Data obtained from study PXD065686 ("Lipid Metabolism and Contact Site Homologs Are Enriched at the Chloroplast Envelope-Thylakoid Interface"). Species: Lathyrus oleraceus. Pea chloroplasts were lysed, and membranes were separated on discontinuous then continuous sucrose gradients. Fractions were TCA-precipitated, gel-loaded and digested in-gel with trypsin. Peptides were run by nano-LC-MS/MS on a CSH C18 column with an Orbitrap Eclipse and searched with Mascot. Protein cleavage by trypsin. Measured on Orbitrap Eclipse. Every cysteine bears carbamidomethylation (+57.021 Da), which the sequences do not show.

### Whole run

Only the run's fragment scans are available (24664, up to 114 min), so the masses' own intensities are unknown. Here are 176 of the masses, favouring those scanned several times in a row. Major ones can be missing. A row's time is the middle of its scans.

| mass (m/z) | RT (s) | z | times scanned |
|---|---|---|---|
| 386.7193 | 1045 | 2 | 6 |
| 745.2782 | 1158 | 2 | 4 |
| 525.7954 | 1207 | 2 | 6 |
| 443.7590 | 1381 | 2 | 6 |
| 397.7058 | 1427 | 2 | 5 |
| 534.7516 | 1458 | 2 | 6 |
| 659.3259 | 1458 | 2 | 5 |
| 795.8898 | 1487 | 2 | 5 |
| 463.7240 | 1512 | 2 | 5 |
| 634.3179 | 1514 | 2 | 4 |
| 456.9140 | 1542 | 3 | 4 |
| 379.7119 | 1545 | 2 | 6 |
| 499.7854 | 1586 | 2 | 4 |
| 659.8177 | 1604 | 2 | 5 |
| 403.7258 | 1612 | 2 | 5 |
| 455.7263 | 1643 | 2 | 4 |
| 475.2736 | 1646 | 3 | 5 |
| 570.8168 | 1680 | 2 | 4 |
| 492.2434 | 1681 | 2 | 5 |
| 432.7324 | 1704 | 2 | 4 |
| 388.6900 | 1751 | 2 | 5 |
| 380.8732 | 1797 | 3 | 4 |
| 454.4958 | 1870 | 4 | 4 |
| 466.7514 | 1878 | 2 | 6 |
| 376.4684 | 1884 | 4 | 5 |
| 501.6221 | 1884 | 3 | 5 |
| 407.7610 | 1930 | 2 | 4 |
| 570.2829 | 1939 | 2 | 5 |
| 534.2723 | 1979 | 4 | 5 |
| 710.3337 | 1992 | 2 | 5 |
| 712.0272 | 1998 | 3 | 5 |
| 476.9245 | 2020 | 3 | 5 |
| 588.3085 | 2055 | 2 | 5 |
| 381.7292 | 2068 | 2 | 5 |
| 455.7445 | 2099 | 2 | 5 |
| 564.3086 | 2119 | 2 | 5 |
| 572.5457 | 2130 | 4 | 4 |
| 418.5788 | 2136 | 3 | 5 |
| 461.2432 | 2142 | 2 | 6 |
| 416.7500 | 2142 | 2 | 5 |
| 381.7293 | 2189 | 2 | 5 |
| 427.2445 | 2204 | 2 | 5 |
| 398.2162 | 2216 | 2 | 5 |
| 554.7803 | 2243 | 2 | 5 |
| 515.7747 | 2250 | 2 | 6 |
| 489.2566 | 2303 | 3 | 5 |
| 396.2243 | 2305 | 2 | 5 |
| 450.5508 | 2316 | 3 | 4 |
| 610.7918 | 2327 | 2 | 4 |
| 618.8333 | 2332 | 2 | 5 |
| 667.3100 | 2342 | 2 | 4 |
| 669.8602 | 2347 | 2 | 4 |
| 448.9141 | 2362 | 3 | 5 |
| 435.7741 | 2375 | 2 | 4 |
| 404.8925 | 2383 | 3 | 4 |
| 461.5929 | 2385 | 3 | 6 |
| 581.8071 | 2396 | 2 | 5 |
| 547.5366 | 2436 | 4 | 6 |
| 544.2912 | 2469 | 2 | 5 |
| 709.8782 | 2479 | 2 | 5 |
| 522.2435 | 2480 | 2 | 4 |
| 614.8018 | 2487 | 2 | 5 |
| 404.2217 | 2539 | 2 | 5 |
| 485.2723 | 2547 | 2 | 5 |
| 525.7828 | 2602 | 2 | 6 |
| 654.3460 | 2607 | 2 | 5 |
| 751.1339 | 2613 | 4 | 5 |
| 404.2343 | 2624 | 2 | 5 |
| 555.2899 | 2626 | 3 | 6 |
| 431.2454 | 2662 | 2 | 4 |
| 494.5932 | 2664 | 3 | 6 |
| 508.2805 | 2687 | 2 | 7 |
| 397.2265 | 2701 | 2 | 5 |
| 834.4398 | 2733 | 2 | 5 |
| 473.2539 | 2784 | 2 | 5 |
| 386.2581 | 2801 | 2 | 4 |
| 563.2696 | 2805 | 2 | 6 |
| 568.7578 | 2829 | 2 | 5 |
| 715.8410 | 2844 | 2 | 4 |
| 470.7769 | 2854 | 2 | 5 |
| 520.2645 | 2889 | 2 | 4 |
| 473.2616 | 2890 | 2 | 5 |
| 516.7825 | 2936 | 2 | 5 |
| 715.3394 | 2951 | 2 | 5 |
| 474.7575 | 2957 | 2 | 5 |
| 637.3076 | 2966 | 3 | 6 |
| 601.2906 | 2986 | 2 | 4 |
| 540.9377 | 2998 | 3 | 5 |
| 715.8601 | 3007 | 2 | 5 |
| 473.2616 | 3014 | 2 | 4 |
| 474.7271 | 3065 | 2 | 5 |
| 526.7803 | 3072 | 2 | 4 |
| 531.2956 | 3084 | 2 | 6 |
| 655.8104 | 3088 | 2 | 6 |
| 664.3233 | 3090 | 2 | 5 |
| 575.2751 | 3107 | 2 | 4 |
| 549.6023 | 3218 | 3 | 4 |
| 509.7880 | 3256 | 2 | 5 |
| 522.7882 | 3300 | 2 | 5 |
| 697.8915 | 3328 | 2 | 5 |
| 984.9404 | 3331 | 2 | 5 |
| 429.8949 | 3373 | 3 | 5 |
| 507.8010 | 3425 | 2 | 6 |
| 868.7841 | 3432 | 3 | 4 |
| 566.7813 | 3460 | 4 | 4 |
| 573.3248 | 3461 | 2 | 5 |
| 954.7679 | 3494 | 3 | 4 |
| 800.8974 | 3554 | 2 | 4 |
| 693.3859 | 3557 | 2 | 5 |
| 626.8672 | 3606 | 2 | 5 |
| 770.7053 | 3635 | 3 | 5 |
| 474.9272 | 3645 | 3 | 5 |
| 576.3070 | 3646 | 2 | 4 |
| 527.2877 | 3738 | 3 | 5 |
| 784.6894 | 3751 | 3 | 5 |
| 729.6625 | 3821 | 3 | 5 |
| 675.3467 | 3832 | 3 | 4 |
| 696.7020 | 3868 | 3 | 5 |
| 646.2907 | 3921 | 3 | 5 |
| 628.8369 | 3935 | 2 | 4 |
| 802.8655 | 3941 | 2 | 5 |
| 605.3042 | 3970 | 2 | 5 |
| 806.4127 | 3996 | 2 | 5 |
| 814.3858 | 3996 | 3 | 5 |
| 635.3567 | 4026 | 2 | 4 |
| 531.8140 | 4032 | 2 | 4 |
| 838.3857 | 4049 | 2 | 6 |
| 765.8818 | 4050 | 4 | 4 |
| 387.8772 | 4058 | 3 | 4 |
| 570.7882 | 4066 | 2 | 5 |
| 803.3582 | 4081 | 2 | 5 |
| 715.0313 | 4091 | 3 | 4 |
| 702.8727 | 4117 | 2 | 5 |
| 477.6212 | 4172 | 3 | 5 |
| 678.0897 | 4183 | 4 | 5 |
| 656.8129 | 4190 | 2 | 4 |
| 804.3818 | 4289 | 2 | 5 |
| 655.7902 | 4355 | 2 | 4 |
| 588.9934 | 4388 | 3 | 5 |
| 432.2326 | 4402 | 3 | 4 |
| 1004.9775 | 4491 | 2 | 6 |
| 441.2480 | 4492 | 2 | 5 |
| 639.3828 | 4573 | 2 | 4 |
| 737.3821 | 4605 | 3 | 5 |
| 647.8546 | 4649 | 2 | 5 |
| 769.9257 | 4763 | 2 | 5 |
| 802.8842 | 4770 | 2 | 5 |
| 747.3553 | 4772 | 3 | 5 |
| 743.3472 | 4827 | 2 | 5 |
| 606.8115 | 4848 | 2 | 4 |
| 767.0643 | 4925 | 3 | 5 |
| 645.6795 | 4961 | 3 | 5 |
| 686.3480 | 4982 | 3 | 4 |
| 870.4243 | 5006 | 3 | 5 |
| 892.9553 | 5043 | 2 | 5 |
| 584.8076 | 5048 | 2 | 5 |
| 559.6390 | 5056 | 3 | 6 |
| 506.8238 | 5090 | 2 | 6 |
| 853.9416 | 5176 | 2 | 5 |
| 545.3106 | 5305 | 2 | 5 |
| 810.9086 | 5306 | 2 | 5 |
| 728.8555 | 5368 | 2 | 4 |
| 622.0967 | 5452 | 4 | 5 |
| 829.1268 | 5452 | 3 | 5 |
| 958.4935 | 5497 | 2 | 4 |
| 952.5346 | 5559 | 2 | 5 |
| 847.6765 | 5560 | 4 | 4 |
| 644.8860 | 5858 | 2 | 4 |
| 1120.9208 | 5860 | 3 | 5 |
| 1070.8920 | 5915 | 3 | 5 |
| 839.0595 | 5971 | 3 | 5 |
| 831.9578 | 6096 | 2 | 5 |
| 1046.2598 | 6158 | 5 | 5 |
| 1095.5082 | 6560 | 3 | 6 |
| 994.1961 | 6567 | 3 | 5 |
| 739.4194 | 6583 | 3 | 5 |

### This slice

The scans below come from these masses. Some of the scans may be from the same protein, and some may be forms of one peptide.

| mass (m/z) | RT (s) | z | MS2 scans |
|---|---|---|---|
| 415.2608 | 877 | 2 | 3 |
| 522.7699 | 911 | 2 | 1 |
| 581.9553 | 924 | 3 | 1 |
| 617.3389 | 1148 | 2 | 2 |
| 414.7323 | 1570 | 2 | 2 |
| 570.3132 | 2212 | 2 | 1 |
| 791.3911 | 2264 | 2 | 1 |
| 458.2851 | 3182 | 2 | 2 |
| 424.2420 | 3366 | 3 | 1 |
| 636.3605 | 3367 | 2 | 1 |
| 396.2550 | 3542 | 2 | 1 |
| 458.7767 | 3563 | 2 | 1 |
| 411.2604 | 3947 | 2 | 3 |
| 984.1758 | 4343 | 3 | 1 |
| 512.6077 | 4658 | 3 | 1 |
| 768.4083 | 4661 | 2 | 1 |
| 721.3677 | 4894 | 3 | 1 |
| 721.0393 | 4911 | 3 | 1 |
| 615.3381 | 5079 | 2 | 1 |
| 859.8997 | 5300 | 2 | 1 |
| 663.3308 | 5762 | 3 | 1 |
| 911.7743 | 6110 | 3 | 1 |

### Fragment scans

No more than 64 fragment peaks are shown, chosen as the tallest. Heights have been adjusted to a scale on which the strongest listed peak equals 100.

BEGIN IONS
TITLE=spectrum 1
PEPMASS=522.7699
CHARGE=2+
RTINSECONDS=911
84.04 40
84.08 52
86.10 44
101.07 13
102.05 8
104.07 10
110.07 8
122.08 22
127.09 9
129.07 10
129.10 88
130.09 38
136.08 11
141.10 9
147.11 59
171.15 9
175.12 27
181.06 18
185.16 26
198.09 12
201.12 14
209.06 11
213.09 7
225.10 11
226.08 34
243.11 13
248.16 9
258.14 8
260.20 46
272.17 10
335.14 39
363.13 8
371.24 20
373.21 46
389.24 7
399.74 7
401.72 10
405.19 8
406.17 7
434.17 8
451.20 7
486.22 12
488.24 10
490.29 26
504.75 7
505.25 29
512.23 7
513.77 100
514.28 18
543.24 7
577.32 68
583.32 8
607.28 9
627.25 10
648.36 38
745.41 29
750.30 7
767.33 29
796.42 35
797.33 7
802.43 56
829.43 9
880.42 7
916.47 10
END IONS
Candidates, best first:
1) QNGPASTEIK - 0.99
Identified fragments:
147.11  y1
260.20  y2
389.24  y3
490.29  y4
577.32  y5
648.36  y6
745.41  y7
373.21  y7++
802.43  y8
401.72  y8++
916.47  y9
243.11  b2
129.10  y1-H2O
130.09  y1-NH3
225.10  b2-H2O
226.08  b2-NH3
451.20  b5-NH3
767.33  b8-H2O
880.42  b9-H2O
101.07  a1
513.77  parent-H2O++
486.22  internal-PASTE
84.04  imm E-H2O
84.08  imm K-NH3
86.10  imm L/I
102.05  imm E

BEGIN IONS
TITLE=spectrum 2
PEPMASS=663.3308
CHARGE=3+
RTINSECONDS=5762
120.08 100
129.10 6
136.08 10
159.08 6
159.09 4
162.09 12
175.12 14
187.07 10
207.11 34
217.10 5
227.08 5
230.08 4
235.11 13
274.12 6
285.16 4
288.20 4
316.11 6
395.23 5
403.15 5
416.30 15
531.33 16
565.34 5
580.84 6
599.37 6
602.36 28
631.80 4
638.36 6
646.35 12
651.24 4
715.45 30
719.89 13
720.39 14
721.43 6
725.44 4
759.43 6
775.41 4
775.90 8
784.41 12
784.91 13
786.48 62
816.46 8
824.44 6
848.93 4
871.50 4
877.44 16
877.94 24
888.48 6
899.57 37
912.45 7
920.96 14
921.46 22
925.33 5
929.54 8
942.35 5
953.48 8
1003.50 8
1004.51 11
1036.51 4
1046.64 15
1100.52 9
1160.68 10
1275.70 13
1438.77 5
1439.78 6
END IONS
Candidates, best first:
1) FSGEEYDNFLALADKLR - 0.99
Identified fragments:
175.12  y1
288.20  y2
416.30  y3
531.33  y4
602.36  y5
715.45  y6
786.48  y7
899.57  y8
1046.64  y9
1160.68  y10
580.84  y10++
1275.70  y11
638.36  y11++
1438.77  y12
719.89  y12++
784.41  y13++
848.93  y14++
877.44  y15++
920.96  y16++
235.11  b2
942.35  b8
775.41  y13-H2O++
912.45  y16-NH3++
217.10  b2-H2O
274.12  b3-H2O
925.33  b8-NH3
207.11  a2
159.08  internal-GE-CO
187.07  internal-GE
230.08  internal-DN
316.11  internal-GEE
120.08  imm F
136.08  imm Y
720.39  y12++ iso1
784.91  y13++ iso1
877.94  y15++ iso1
921.46  y16++ iso1
1439.78  y12 iso1
Likely also present: VNKPSVVFIDEIDALATR/3 at m/z 663.03, with y6 646.35, y7 759.43, b8 871.50, y8 888.48, y9 1003.50

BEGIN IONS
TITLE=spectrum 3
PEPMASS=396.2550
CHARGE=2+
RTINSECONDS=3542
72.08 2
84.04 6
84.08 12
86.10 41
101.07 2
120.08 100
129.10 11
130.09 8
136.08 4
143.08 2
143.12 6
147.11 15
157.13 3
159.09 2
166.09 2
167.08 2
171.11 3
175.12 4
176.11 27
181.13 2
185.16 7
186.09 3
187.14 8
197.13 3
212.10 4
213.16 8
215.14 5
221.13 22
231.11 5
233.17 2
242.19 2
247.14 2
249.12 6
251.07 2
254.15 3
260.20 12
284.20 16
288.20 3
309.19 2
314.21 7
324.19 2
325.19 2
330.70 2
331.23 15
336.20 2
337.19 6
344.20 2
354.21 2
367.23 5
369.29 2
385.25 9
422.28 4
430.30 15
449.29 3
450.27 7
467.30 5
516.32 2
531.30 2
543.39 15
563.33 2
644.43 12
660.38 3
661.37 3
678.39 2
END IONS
Candidates, best first:
1) FTIVAIK - 0.99
Identified fragments:
147.11  y1
260.20  y2
331.23  y3
430.30  y4
543.39  y5
644.43  y6
249.12  b2
129.10  y1-H2O
130.09  y1-NH3
242.19  y2-H2O
314.21  y3-NH3
231.11  b2-H2O
344.20  b3-H2O
221.13  a2
143.12  internal-VA-CO
171.11  internal-VA
185.16  internal-IV-CO
187.14  internal-TI-CO
197.13  internal-TI-H2O
213.16  internal-IV
215.14  internal-TI
284.20  internal-IVA
385.25  internal-TIVA
72.08  imm V
84.08  imm K-NH3
86.10  imm L/I
120.08  imm F

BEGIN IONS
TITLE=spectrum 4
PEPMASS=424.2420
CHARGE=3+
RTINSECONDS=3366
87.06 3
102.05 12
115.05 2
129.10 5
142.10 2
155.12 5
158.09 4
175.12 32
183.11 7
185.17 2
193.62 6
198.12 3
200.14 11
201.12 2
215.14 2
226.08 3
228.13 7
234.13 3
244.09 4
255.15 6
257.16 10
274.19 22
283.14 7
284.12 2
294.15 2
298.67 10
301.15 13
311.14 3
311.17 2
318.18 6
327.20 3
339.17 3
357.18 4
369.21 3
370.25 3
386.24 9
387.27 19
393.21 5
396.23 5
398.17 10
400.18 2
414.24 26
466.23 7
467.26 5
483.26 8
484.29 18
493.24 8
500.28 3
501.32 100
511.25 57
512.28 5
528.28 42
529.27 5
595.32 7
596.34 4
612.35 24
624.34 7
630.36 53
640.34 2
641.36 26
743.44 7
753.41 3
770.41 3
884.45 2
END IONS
Candidates, best first:
1) KGDINIENLVR - 0.99
Identified fragments:
175.12  y1
274.19  y2
387.27  y3
501.32  y4
630.36  y5
743.44  y6
301.15  b3
414.24  b4
528.28  b5
641.36  b6
770.41  b7
884.45  b8
158.09  y1-NH3
257.16  y2-NH3
370.25  y3-NH3
484.29  y4-NH3
612.35  y5-H2O
283.14  b3-H2O
284.12  b3-NH3
396.23  b4-H2O
511.25  b5-NH3
624.34  b6-NH3
386.24  a4
500.28  a5
200.14  internal-IN-CO
226.08  internal-EN-H2O
228.13  internal-IN
244.09  internal-EN
327.20  internal-NLV
339.17  internal-NIE-H2O
357.18  internal-NIE
400.18  internal-GDIN
87.06  imm N
102.05  imm E

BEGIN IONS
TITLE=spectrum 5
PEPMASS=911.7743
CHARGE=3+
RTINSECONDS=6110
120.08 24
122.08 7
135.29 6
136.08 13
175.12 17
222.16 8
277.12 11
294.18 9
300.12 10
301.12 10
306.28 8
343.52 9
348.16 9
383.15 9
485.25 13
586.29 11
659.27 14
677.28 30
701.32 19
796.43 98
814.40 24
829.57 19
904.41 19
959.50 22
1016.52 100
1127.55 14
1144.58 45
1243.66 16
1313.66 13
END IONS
Candidates, best first:
1) LDATANDIPSDTFEVQGYPTLYFR - 0.90
Identified fragments:
175.12  y1
485.25  y3
796.43  y6
959.50  y7
1016.52  y8
1144.58  y9
1243.66  y10
586.29  b6
701.32  b7
814.40  b8
1127.55  y9-NH3
277.12  internal-FE
300.12  internal-PSD
677.28  internal-PSDTFE
120.08  imm F
136.08  imm Y

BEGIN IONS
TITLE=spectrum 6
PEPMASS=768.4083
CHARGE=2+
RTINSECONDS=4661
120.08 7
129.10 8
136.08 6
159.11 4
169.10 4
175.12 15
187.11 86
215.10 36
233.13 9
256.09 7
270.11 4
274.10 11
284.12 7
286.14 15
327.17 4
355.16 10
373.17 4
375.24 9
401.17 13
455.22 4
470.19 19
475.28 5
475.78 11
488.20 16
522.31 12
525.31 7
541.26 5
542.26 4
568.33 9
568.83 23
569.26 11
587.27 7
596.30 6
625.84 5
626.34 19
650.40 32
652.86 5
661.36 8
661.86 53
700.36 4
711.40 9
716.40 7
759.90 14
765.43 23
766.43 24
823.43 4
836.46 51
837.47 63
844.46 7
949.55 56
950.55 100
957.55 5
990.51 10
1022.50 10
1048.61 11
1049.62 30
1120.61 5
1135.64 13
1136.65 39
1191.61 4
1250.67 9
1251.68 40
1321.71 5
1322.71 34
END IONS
Candidates, best first:
1) DVADSVLADKFSLR - 0.99
Identified fragments:
175.12  y1
375.24  y3
522.31  y4
650.40  y5
765.43  y6
836.46  y7
949.55  y8
475.28  y8++
1048.61  y9
1135.64  y10
568.33  y10++
1250.67  y11
625.84  y11++
1321.71  y12
661.36  y12++
215.10  b2
286.14  b3
401.17  b4
488.20  b5
587.27  b6
470.19  b5-H2O
569.26  b6-H2O
187.11  a2
373.17  a4
256.09  internal-ADS-H2O
274.10  internal-ADS
120.08  imm F

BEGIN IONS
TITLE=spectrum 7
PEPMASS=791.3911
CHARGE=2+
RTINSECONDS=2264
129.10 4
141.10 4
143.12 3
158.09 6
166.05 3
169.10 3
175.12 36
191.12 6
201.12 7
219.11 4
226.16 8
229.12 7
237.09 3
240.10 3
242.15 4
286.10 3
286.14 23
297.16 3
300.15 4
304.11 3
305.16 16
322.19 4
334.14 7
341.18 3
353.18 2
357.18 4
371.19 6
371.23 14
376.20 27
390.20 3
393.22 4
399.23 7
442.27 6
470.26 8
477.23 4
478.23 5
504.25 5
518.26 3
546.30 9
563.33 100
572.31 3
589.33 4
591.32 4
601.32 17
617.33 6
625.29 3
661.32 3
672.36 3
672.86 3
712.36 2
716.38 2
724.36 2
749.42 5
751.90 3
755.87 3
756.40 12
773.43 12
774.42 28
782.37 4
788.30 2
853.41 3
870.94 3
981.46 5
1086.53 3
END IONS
Candidates, best first:
1) APAQQEVEQPKDEL - 0.90
Identified fragments:
601.32  y5
1086.53  y9
755.87  y13++
169.10  b2
625.29  b6
724.36  b7
853.41  b8
981.46  b9
661.32  b12++
712.36  y6-NH3
141.10  a2

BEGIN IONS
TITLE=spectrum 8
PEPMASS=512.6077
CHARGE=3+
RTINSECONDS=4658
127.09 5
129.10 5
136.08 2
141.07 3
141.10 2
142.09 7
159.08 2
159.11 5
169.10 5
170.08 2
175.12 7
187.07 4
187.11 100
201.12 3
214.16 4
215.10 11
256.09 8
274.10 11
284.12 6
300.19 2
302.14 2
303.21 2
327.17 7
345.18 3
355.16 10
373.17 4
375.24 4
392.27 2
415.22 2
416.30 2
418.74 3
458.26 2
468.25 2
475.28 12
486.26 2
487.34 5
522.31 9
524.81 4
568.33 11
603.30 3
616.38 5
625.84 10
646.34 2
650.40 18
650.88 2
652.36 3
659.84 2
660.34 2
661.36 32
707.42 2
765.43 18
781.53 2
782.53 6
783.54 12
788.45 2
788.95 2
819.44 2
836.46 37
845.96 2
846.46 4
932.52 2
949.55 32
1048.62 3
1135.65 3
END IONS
Same neutral mass as scan 6, in a different charge state and at about the same time. Shared peaks include scan 6's y7, y8, y8++, y9, y10, y10++, y11++ and y12++.
Candidates, best first:
1) DVADSVLADKFSLR - 0.99
Identified fragments:
175.12  y1
375.24  y3
522.31  y4
650.40  y5
765.43  y6
836.46  y7
418.74  y7++
949.55  y8
475.28  y8++
1048.62  y9
524.81  y9++
1135.65  y10
568.33  y10++
625.84  y11++
661.36  y12++
215.10  b2
819.44  y7-NH3
932.52  y8-NH3
652.36  y12-H2O++
187.11  a2
159.08  internal-AD-CO
187.07  internal-AD
201.12  internal-SL
256.09  internal-ADS-H2O
274.10  internal-ADS
284.12  internal-DSV-H2O
300.19  internal-SVL
302.14  internal-DSV
373.17  internal-VADS
415.22  internal-DSVL

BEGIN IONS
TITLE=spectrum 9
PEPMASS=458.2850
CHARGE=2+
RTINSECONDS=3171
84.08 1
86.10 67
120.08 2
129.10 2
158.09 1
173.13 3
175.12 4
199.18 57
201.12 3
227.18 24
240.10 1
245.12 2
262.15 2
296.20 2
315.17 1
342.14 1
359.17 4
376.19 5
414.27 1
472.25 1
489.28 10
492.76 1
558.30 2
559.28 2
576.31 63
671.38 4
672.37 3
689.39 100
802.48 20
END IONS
Candidates, best first:
1) ILISLNSR - 0.99
Identified fragments:
175.12  y1
262.15  y2
376.19  y3
489.28  y4
576.31  y5
689.39  y6
802.48  y7
227.18  b2
158.09  y1-NH3
245.12  y2-NH3
359.17  y3-NH3
472.25  y4-NH3
558.30  y5-H2O
559.28  y5-NH3
671.38  y6-H2O
672.37  y6-NH3
199.18  a2
173.13  internal-IS-CO
201.12  internal-IS
315.17  internal-SLN
86.10  imm L/I

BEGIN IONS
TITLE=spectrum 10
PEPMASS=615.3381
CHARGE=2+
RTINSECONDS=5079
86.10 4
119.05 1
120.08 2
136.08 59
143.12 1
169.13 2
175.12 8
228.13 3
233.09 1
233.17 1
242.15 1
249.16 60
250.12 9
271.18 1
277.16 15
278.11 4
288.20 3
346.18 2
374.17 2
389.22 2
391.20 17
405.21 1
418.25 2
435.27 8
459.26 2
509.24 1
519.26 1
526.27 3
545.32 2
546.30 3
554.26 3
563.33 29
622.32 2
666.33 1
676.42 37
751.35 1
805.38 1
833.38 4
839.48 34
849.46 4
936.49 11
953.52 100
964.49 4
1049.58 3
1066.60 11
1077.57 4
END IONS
Candidates, best first:
1) YLNYIQFIR - 0.99
Identified fragments:
175.12  y1
288.20  y2
435.27  y3
563.33  y4
676.42  y5
839.48  y6
953.52  y7
1066.60  y8
277.16  b2
391.20  b3
554.26  b4
271.18  y2-NH3
418.25  y3-NH3
545.32  y4-H2O
546.30  y4-NH3
936.49  y7-NH3
1049.58  y8-NH3
374.17  b3-NH3
249.16  a2
526.27  a4
228.13  internal-LN
242.15  internal-IQ
250.12  internal-NY-CO
278.11  internal-NY
389.22  internal-IQF
405.21  internal-YIQ
519.26  internal-NYIQ
86.10  imm L/I
120.08  imm F
136.08  imm Y

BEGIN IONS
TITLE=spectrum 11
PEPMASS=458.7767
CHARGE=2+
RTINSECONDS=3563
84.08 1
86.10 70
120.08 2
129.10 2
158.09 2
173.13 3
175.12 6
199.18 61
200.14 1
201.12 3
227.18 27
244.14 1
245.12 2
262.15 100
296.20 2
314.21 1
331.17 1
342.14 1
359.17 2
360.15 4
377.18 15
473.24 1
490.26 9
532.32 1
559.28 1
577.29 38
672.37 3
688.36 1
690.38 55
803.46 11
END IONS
Compared with scan 9, this peptide measures about 0.98 Da heavier. Recurring here: scan 9's b2, y1 and y2. Moved by the same mass: that scan's y3 to 377.18, y4 to 490.26, y5 to 577.29, y6 to 690.38, y7 to 803.46.
Candidates, best first:
1) ILISLN(+0.98)SR - 0.99
Identified fragments:
175.12  y1
262.15  y2
377.18  y3
490.26  y4
577.29  y5
690.38  y6
803.46  y7
227.18  b2
158.09  y1-NH3
244.14  y2-H2O
245.12  y2-NH3
359.17  y3-H2O
360.15  y3-NH3
473.24  y4-NH3
559.28  y5-H2O
672.37  y6-H2O
199.18  a2
173.13  internal-IS-CO
201.12  internal-IS
296.20  internal-LIS-H2O
314.21  internal-LIS
86.10  imm L/I

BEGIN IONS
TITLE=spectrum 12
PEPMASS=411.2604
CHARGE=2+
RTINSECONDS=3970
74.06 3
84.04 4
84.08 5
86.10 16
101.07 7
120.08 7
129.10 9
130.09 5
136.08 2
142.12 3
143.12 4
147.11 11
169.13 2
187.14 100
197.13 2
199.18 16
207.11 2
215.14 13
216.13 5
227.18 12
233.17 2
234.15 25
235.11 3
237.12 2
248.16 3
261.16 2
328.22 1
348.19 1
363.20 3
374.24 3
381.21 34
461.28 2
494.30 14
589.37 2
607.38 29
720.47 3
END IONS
Candidates, best first:
1) TLLIFSK - 0.99
Identified fragments:
147.11  y1
234.15  y2
381.21  y3
494.30  y4
607.38  y5
720.47  y6
215.14  b2
328.22  b3
129.10  y1-H2O
130.09  y1-NH3
216.13  y2-H2O
363.20  y3-H2O
589.37  y5-H2O
197.13  b2-H2O
74.06  a1
187.14  a2
199.18  internal-LL-CO
207.11  internal-FS-CO
227.18  internal-LL
233.17  internal-IF-CO
235.11  internal-FS
261.16  internal-IF
348.19  internal-IFS
374.24  internal-LIF
461.28  internal-LIFS
84.08  imm K-NH3
86.10  imm L/I
120.08  imm F

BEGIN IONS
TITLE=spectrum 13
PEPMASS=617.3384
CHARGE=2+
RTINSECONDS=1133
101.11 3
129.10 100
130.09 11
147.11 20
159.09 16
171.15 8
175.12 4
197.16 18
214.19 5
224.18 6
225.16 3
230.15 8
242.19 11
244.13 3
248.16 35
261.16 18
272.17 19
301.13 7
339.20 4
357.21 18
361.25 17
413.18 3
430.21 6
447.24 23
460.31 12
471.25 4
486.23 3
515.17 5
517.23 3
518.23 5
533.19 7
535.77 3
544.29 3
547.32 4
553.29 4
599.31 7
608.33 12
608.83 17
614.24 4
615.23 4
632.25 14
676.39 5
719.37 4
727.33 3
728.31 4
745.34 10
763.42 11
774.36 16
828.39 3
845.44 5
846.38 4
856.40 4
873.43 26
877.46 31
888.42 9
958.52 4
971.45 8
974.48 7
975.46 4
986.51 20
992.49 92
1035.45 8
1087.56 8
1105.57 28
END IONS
Candidates, best first:
1) KIN(+0.98)NSSEVLTK - 0.99
Identified fragments:
147.11  y1
248.16  y2
361.25  y3
460.31  y4
676.39  y6
763.42  y7
877.46  y8
992.49  y9
1105.57  y10
553.29  y10++
242.19  b2
357.21  b3
774.36  b7
873.43  b8
986.51  b9
1087.56  b10
544.29  b10++
129.10  y1-H2O
130.09  y1-NH3
230.15  y2-H2O
974.48  y9-H2O
975.46  y9-NH3
224.18  b2-H2O
225.16  b2-NH3
339.20  b3-H2O
856.40  b8-NH3
535.77  b10-NH3++
101.11  a1
214.19  a2
845.44  a8
958.52  a9
608.33  parent-H2O++
608.83  parent-NH3++

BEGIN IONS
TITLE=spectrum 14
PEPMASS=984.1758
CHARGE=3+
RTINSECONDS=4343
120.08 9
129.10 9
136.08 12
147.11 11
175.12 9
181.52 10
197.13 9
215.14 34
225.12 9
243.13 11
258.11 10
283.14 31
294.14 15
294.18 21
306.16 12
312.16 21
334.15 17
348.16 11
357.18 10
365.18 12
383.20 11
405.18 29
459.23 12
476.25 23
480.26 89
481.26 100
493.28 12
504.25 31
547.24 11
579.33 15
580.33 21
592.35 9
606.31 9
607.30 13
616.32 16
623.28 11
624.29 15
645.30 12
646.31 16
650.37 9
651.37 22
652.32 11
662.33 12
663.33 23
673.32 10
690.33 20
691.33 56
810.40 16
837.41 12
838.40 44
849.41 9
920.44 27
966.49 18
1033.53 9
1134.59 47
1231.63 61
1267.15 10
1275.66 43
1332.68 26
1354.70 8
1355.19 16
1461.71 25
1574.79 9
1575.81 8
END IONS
Candidates, best first:
1) ELSAPANPIVQQQIETPTIANESESKR - 0.90
Identified fragments:
175.12  y1
606.31  y5
849.41  y7
920.44  y8
1033.53  y9
1231.63  y11
616.32  y11++
1332.68  y12
1461.71  y13
1574.79  y14
1275.66  y23++
1354.70  y25++
243.13  b2
607.30  y11-H2O++
1267.15  y23-NH3++
225.12  b2-H2O
312.16  b3-H2O
383.20  b4-H2O
215.14  a2
283.14  internal-PAN
493.28  internal-PANPI
592.35  internal-PANPIV
1355.19  y25++ iso1

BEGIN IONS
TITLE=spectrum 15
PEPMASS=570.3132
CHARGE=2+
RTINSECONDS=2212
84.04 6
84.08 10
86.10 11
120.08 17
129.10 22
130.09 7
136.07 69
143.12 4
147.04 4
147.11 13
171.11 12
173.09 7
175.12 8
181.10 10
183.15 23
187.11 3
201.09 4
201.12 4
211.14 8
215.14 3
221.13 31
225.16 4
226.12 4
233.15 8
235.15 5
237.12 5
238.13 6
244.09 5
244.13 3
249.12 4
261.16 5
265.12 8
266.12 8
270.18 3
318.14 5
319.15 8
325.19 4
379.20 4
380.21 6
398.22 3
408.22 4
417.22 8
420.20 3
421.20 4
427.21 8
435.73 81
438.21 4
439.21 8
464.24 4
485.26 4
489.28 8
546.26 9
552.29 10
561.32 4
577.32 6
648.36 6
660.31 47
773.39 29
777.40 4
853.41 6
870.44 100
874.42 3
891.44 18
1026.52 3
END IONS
Candidates, best first:
1) LGVPLNEQNR - 0.99
Identified fragments:
175.12  y1
417.22  y3
546.26  y4
660.31  y5
773.39  y6
870.44  y7
435.73  y7++
485.26  y8++
1026.52  y9
171.11  b2
270.18  b3
853.41  y7-NH3
427.21  y7-NH3++
143.12  a2
183.15  internal-PL-CO
211.14  internal-PL
244.09  internal-NE
325.19  internal-PLN
84.04  imm E-H2O
86.10  imm L/I

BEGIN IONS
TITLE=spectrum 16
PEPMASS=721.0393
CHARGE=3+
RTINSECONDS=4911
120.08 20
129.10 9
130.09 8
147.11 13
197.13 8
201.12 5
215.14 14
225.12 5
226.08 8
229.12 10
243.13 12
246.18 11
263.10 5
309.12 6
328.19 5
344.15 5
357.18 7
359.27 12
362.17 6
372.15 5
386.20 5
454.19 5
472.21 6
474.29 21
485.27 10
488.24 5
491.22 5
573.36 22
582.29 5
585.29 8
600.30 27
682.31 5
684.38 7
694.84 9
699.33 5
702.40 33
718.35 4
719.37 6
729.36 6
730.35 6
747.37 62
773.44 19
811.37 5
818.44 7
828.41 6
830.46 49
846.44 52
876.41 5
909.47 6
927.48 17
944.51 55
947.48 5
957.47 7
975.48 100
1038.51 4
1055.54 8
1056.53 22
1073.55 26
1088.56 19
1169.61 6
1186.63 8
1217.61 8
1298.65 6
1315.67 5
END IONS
Candidates, best first:
1) KEQVDFVELENGAEVDLVK - 0.99
Identified fragments:
147.11  y1
246.18  y2
359.27  y3
474.29  y4
573.36  y5
702.40  y6
773.44  y7
830.46  y8
944.51  y9
1073.55  y10
1186.63  y11
1315.67  y12
386.20  b3
485.27  b4
600.30  b5
747.37  b6
846.44  b7
975.48  b8
488.24  b8++
1088.56  b9
1217.61  b10
694.84  b12++
129.10  y1-H2O
130.09  y1-NH3
927.48  y9-NH3
1055.54  y10-H2O
1056.53  y10-NH3
1169.61  y11-NH3
1298.65  y12-NH3
582.29  b5-H2O
729.36  b6-H2O
957.47  b8-H2O
719.37  a6
818.44  a7
947.48  a8
201.12  internal-VE-CO
215.14  internal-EL-CO
225.12  internal-EL-H2O
229.12  internal-VE
243.13  internal-EL
263.10  internal-DF
328.19  internal-VDL
344.15  internal-EVD
357.18  internal-EQV
362.17  internal-VDF
372.15  internal-ENGA
472.21  internal-EQVD
491.22  internal-DFVE
120.08  imm F

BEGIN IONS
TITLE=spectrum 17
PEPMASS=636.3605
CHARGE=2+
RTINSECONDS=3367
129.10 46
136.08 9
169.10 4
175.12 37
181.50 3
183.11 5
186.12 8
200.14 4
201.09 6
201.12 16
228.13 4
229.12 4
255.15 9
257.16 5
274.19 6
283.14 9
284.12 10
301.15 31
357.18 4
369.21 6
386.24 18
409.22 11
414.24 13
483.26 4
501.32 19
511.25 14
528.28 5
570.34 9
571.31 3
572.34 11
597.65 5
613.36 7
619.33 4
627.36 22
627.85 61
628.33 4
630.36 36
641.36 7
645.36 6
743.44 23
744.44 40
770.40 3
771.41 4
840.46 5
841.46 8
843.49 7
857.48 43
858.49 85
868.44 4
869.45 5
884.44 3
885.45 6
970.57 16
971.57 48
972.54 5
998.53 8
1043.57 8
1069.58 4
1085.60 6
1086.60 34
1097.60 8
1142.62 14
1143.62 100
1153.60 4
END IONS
Candidates, best first:
1) KGDINIENLVR at M+1 - 0.99
Identified fragments:
175.12  y1
274.19  y2
501.32  y4
630.36  y5
743.44  y6
857.48  y7
970.57  y8
1085.60  y9
1142.62  y10
186.12  b2
301.15  b3
414.24  b4
528.28  b5
641.36  b6
770.40  b7
884.44  b8
257.16  y2-NH3
840.46  y7-NH3
169.10  b2-NH3
283.14  b3-H2O
284.12  b3-NH3
511.25  b5-NH3
386.24  a4
357.18  internal-NIE
744.44  y6 iso1
771.41  b7 iso1
841.46  y7-NH3 iso1
858.49  y7 iso1
885.45  b8 iso1
971.57  y8 iso1
1086.60  y9 iso1
1143.62  y10 iso1

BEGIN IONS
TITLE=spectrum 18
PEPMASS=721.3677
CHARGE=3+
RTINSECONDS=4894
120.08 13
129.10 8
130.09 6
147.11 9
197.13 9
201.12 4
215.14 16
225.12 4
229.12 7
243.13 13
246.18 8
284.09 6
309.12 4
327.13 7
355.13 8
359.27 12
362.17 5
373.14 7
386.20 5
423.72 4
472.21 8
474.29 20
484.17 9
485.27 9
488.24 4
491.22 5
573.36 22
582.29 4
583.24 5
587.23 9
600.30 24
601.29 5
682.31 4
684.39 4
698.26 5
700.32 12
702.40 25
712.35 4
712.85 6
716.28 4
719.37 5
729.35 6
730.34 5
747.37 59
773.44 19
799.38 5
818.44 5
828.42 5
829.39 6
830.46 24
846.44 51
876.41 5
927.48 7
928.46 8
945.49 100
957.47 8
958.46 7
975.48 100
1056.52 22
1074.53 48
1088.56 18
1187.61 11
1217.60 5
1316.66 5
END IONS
Relative to scan 16, this peptide measures about 0.99 Da heavier. The peaks in common include that scan's y1, y2, y3, y4, y5, y6, y7 and y8. Shifted by that mass: scan 16's y9 to 945.49, y10 to 1074.53, y11 to 1187.61, y12 to 1316.66.
Candidates, best first:
1) KEQVDFVELEN(+0.98)GAEVDLVK - 0.99
Identified fragments:
147.11  y1
246.18  y2
359.27  y3
474.29  y4
573.36  y5
702.40  y6
773.44  y7
830.46  y8
945.49  y9
1074.53  y10
1187.61  y11
1316.66  y12
386.20  b3
485.27  b4
600.30  b5
747.37  b6
846.44  b7
423.72  b7++
975.48  b8
488.24  b8++
1088.56  b9
1217.60  b10
129.10  y1-H2O
130.09  y1-NH3
927.48  y9-H2O
928.46  y9-NH3
1056.52  y10-H2O
582.29  b5-H2O
729.35  b6-H2O
730.34  b6-NH3
828.42  b7-H2O
957.47  b8-H2O
958.46  b8-NH3
818.44  a7
201.12  internal-VE-CO
215.14  internal-EL-CO
225.12  internal-EL-H2O
229.12  internal-VE
243.13  internal-EL
362.17  internal-VDF
373.14  internal-EN(+0.98)GA
472.21  internal-EQVD
491.22  internal-DFVE
120.08  imm F

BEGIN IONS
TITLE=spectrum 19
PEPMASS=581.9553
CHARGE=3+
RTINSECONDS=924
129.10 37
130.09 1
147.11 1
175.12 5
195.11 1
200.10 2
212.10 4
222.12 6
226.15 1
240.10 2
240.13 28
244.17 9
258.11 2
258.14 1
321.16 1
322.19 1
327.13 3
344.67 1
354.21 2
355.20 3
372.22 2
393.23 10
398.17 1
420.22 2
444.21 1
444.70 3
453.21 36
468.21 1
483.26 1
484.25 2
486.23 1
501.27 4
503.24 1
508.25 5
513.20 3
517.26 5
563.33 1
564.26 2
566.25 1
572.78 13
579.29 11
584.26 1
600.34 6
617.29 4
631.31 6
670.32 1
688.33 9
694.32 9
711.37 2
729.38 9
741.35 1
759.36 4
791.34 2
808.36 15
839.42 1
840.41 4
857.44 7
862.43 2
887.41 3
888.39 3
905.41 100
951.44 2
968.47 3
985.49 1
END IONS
Candidates, best first:
1) NKDTTGAAQQEVEQPK - 0.99
Identified fragments:
147.11  y1
244.17  y2
372.22  y3
501.27  y4
600.34  y5
729.38  y6
857.44  y7
985.49  y8
617.29  b6
688.33  b7
344.67  b7++
759.36  b8
887.41  b9
508.25  b10++
129.10  y1-H2O
130.09  y1-NH3
226.15  y2-H2O
354.21  y3-H2O
355.20  y3-NH3
483.26  y4-H2O
484.25  y4-NH3
711.37  y6-H2O
839.42  y7-H2O
840.41  y7-NH3
420.22  y7-H2O++
968.47  y8-NH3
670.32  b7-H2O
741.35  b8-H2O
564.26  b11-NH3++
200.10  internal-GAA
Likely also present: EKPNDADAFR/2 at m/z 581.78, with y1 175.12, b2 258.14, y2 322.19, y3 393.23, y5 579.29, y6 694.32, y7 808.36, y8 905.41

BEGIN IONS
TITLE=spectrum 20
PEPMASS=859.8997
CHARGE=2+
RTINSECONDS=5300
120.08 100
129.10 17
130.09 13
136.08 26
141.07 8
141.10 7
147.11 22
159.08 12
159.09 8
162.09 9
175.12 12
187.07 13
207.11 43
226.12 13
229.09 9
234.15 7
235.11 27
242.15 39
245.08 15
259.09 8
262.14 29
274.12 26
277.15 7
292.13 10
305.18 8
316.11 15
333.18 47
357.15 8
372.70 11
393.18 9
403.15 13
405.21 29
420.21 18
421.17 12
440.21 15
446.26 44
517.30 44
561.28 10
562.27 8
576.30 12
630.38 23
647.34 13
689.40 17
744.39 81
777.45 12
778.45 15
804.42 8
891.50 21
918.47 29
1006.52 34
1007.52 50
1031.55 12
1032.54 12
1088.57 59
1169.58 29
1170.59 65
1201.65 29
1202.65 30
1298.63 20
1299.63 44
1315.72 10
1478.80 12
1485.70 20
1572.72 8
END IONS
Against scan 2, this peptide measures about 269.19 Da lighter. Recurring here: scan 2's b2. Moved by the same mass: scan 2's y3 to 147.11 (y1 here), y4 to 262.14 (y2 here), y5 to 333.18 (y3 here), y6 to 446.26 (y4 here), y7 to 517.30 (y5 here).
Candidates, best first:
1) FSGEEYDNFLALADK - 0.99
Identified fragments:
147.11  y1
262.14  y2
333.18  y3
446.26  y4
517.30  y5
630.38  y6
777.45  y7
891.50  y8
1006.52  y9
1169.58  y10
1298.63  y11
235.11  b2
292.13  b3
421.17  b4
129.10  y1-H2O
130.09  y1-NH3
274.12  b3-H2O
207.11  a2
159.08  internal-GE-CO
187.07  internal-GE
259.09  internal-EE
316.11  internal-GEE
120.08  imm F
136.08  imm Y

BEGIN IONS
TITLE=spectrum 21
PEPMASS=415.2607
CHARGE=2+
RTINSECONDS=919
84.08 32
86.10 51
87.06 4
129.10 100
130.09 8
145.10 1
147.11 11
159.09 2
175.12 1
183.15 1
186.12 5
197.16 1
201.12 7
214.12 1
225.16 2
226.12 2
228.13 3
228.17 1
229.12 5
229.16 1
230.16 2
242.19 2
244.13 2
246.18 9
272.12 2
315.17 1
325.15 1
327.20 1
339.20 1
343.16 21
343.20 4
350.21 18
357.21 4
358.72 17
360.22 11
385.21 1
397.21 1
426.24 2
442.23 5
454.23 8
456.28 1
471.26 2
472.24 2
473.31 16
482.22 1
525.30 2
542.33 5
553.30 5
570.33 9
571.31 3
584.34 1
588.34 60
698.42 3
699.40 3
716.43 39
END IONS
Candidates, best first:
1) IKDLNVK - 0.99
Identified fragments:
147.11  y1
246.18  y2
360.22  y3
473.31  y4
588.34  y5
716.43  y6
358.72  y6++
242.19  b2
357.21  b3
584.34  b5
129.10  y1-H2O
130.09  y1-NH3
228.17  y2-H2O
229.16  y2-NH3
343.20  y3-NH3
456.28  y4-NH3
570.33  y5-H2O
571.31  y5-NH3
698.42  y6-H2O
699.40  y6-NH3
350.21  y6-NH3++
225.16  b2-NH3
339.20  b3-H2O
186.12  internal-NV-CO
201.12  internal-DL-CO
214.12  internal-NV
228.13  internal-LN
229.12  internal-DL
244.13  internal-KD
327.20  internal-LNV
343.16  internal-DLN
442.23  internal-DLNV
471.26  internal-KDLN
84.08  imm K-NH3
86.10  imm L/I
87.06  imm N

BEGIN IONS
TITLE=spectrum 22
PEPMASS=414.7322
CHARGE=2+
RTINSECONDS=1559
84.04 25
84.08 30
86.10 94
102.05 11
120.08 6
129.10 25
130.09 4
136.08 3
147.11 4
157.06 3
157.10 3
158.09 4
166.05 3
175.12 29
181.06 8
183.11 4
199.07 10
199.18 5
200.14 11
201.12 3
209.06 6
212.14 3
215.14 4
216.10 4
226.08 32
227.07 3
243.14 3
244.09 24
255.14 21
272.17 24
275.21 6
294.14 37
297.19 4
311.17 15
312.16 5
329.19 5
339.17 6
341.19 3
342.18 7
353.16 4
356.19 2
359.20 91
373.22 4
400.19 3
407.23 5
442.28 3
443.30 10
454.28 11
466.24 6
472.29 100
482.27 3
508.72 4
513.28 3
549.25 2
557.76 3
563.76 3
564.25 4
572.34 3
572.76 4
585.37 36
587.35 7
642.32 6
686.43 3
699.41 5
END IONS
Candidates, best first:
1) ENLLSPR - 0.70
2) ENILSPR - 0.30
Mass alone cannot separate the I and L versions.
Identified fragments (best match):
175.12  y1
272.17  y2
359.20  y3
472.29  y4
585.37  y5
699.41  y6
244.09  b2
158.09  y1-NH3
255.14  y2-NH3
341.19  y3-H2O
342.18  y3-NH3
454.28  y4-H2O
226.08  b2-H2O
227.07  b2-NH3
339.17  b3-H2O
102.05  a1
216.10  a2
183.11  internal-LS-H2O
201.12  internal-LS
84.04  imm E-H2O
86.10  imm L/I

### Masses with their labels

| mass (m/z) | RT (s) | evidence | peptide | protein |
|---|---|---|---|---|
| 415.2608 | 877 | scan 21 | IKDLNVK | ycf1 |
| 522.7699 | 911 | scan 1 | QNGPASTEIK | Protein disulfide-isomerase (A0A9D4WP68) |
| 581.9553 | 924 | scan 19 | NKDTTGAAQQEVEQPK | Protein disulfide-isomerase (A0A9D4WP68) |
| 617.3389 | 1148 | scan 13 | KIN(+0.98)NSSEVLTK | ycf1 |
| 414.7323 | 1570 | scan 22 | ENLLSPR (I or L uncertain) | ycf1 |
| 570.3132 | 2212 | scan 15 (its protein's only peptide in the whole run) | LGVPLNEQNR | UPF0051 protein abci8 (A0A9D5B052) (rests on one peptide) |
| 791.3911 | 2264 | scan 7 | APAQQEVEQPKDEL | Protein disulfide-isomerase (A0A9D4WP68) |
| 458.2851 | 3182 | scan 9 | ILISLNSR | ycf1 |
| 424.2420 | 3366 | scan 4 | KGDINIENLVR | ycf1 |
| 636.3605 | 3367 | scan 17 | KGDINIENLVR at M+1 | ycf1 |
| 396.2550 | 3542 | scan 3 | FTIVAIK | ycf1 |
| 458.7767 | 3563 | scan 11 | ILISLN(+0.98)SR | ycf1 |
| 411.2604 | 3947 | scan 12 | TLLIFSK | ycf1 |
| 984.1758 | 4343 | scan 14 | ELSAPANPIVQQQIETPTIANESESKR | CGL160/ATPI domain-containing protein (A0A9D4ZZC8) |
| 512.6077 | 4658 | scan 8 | DVADSVLADKFSLR | PsbP domain-containing protein 5 (A0A9D5AFB2) |
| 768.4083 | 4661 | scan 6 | DVADSVLADKFSLR | PsbP domain-containing protein 5 (A0A9D5AFB2) |
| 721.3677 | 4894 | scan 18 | KEQVDFVELEN(+0.98)GAEVDLVK | ycf1 |
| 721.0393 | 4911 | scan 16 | KEQVDFVELENGAEVDLVK | ycf1 |
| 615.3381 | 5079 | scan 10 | YLNYIQFIR | ycf1 |
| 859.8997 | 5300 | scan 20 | FSGEEYDNFLALADK | Protein disulfide-isomerase (A0A9D4WP68) |
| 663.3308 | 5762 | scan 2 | FSGEEYDNFLALADKLR | Protein disulfide-isomerase (A0A9D4WP68) |
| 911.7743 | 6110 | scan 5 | LDATANDIPSDTFEVQGYPTLYFR | Protein disulfide-isomerase (A0A9D4WP68) |

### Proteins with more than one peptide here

- Scans 1, 2, 5, 7, 19 and 20: 6 peptides of Protein disulfide-isomerase (KIW84_052612, A0A9D4WP68). These scans cover residues 140-149, 172-188, 433-456 and 481-510 of its 510 residues.
- Scans 3, 4, 9, 10, 11, 12, 13, 16, 17, 18, 21 and 22: 9 peptides of Protein TIC 214 (ycf1, A0A0F6NG81). These scans cover residues 1019-1025, 1105-1113, 1283-1308, 1530-1547, 1620-1626, 1633-1640 and 1654-1664 of its 1720 residues.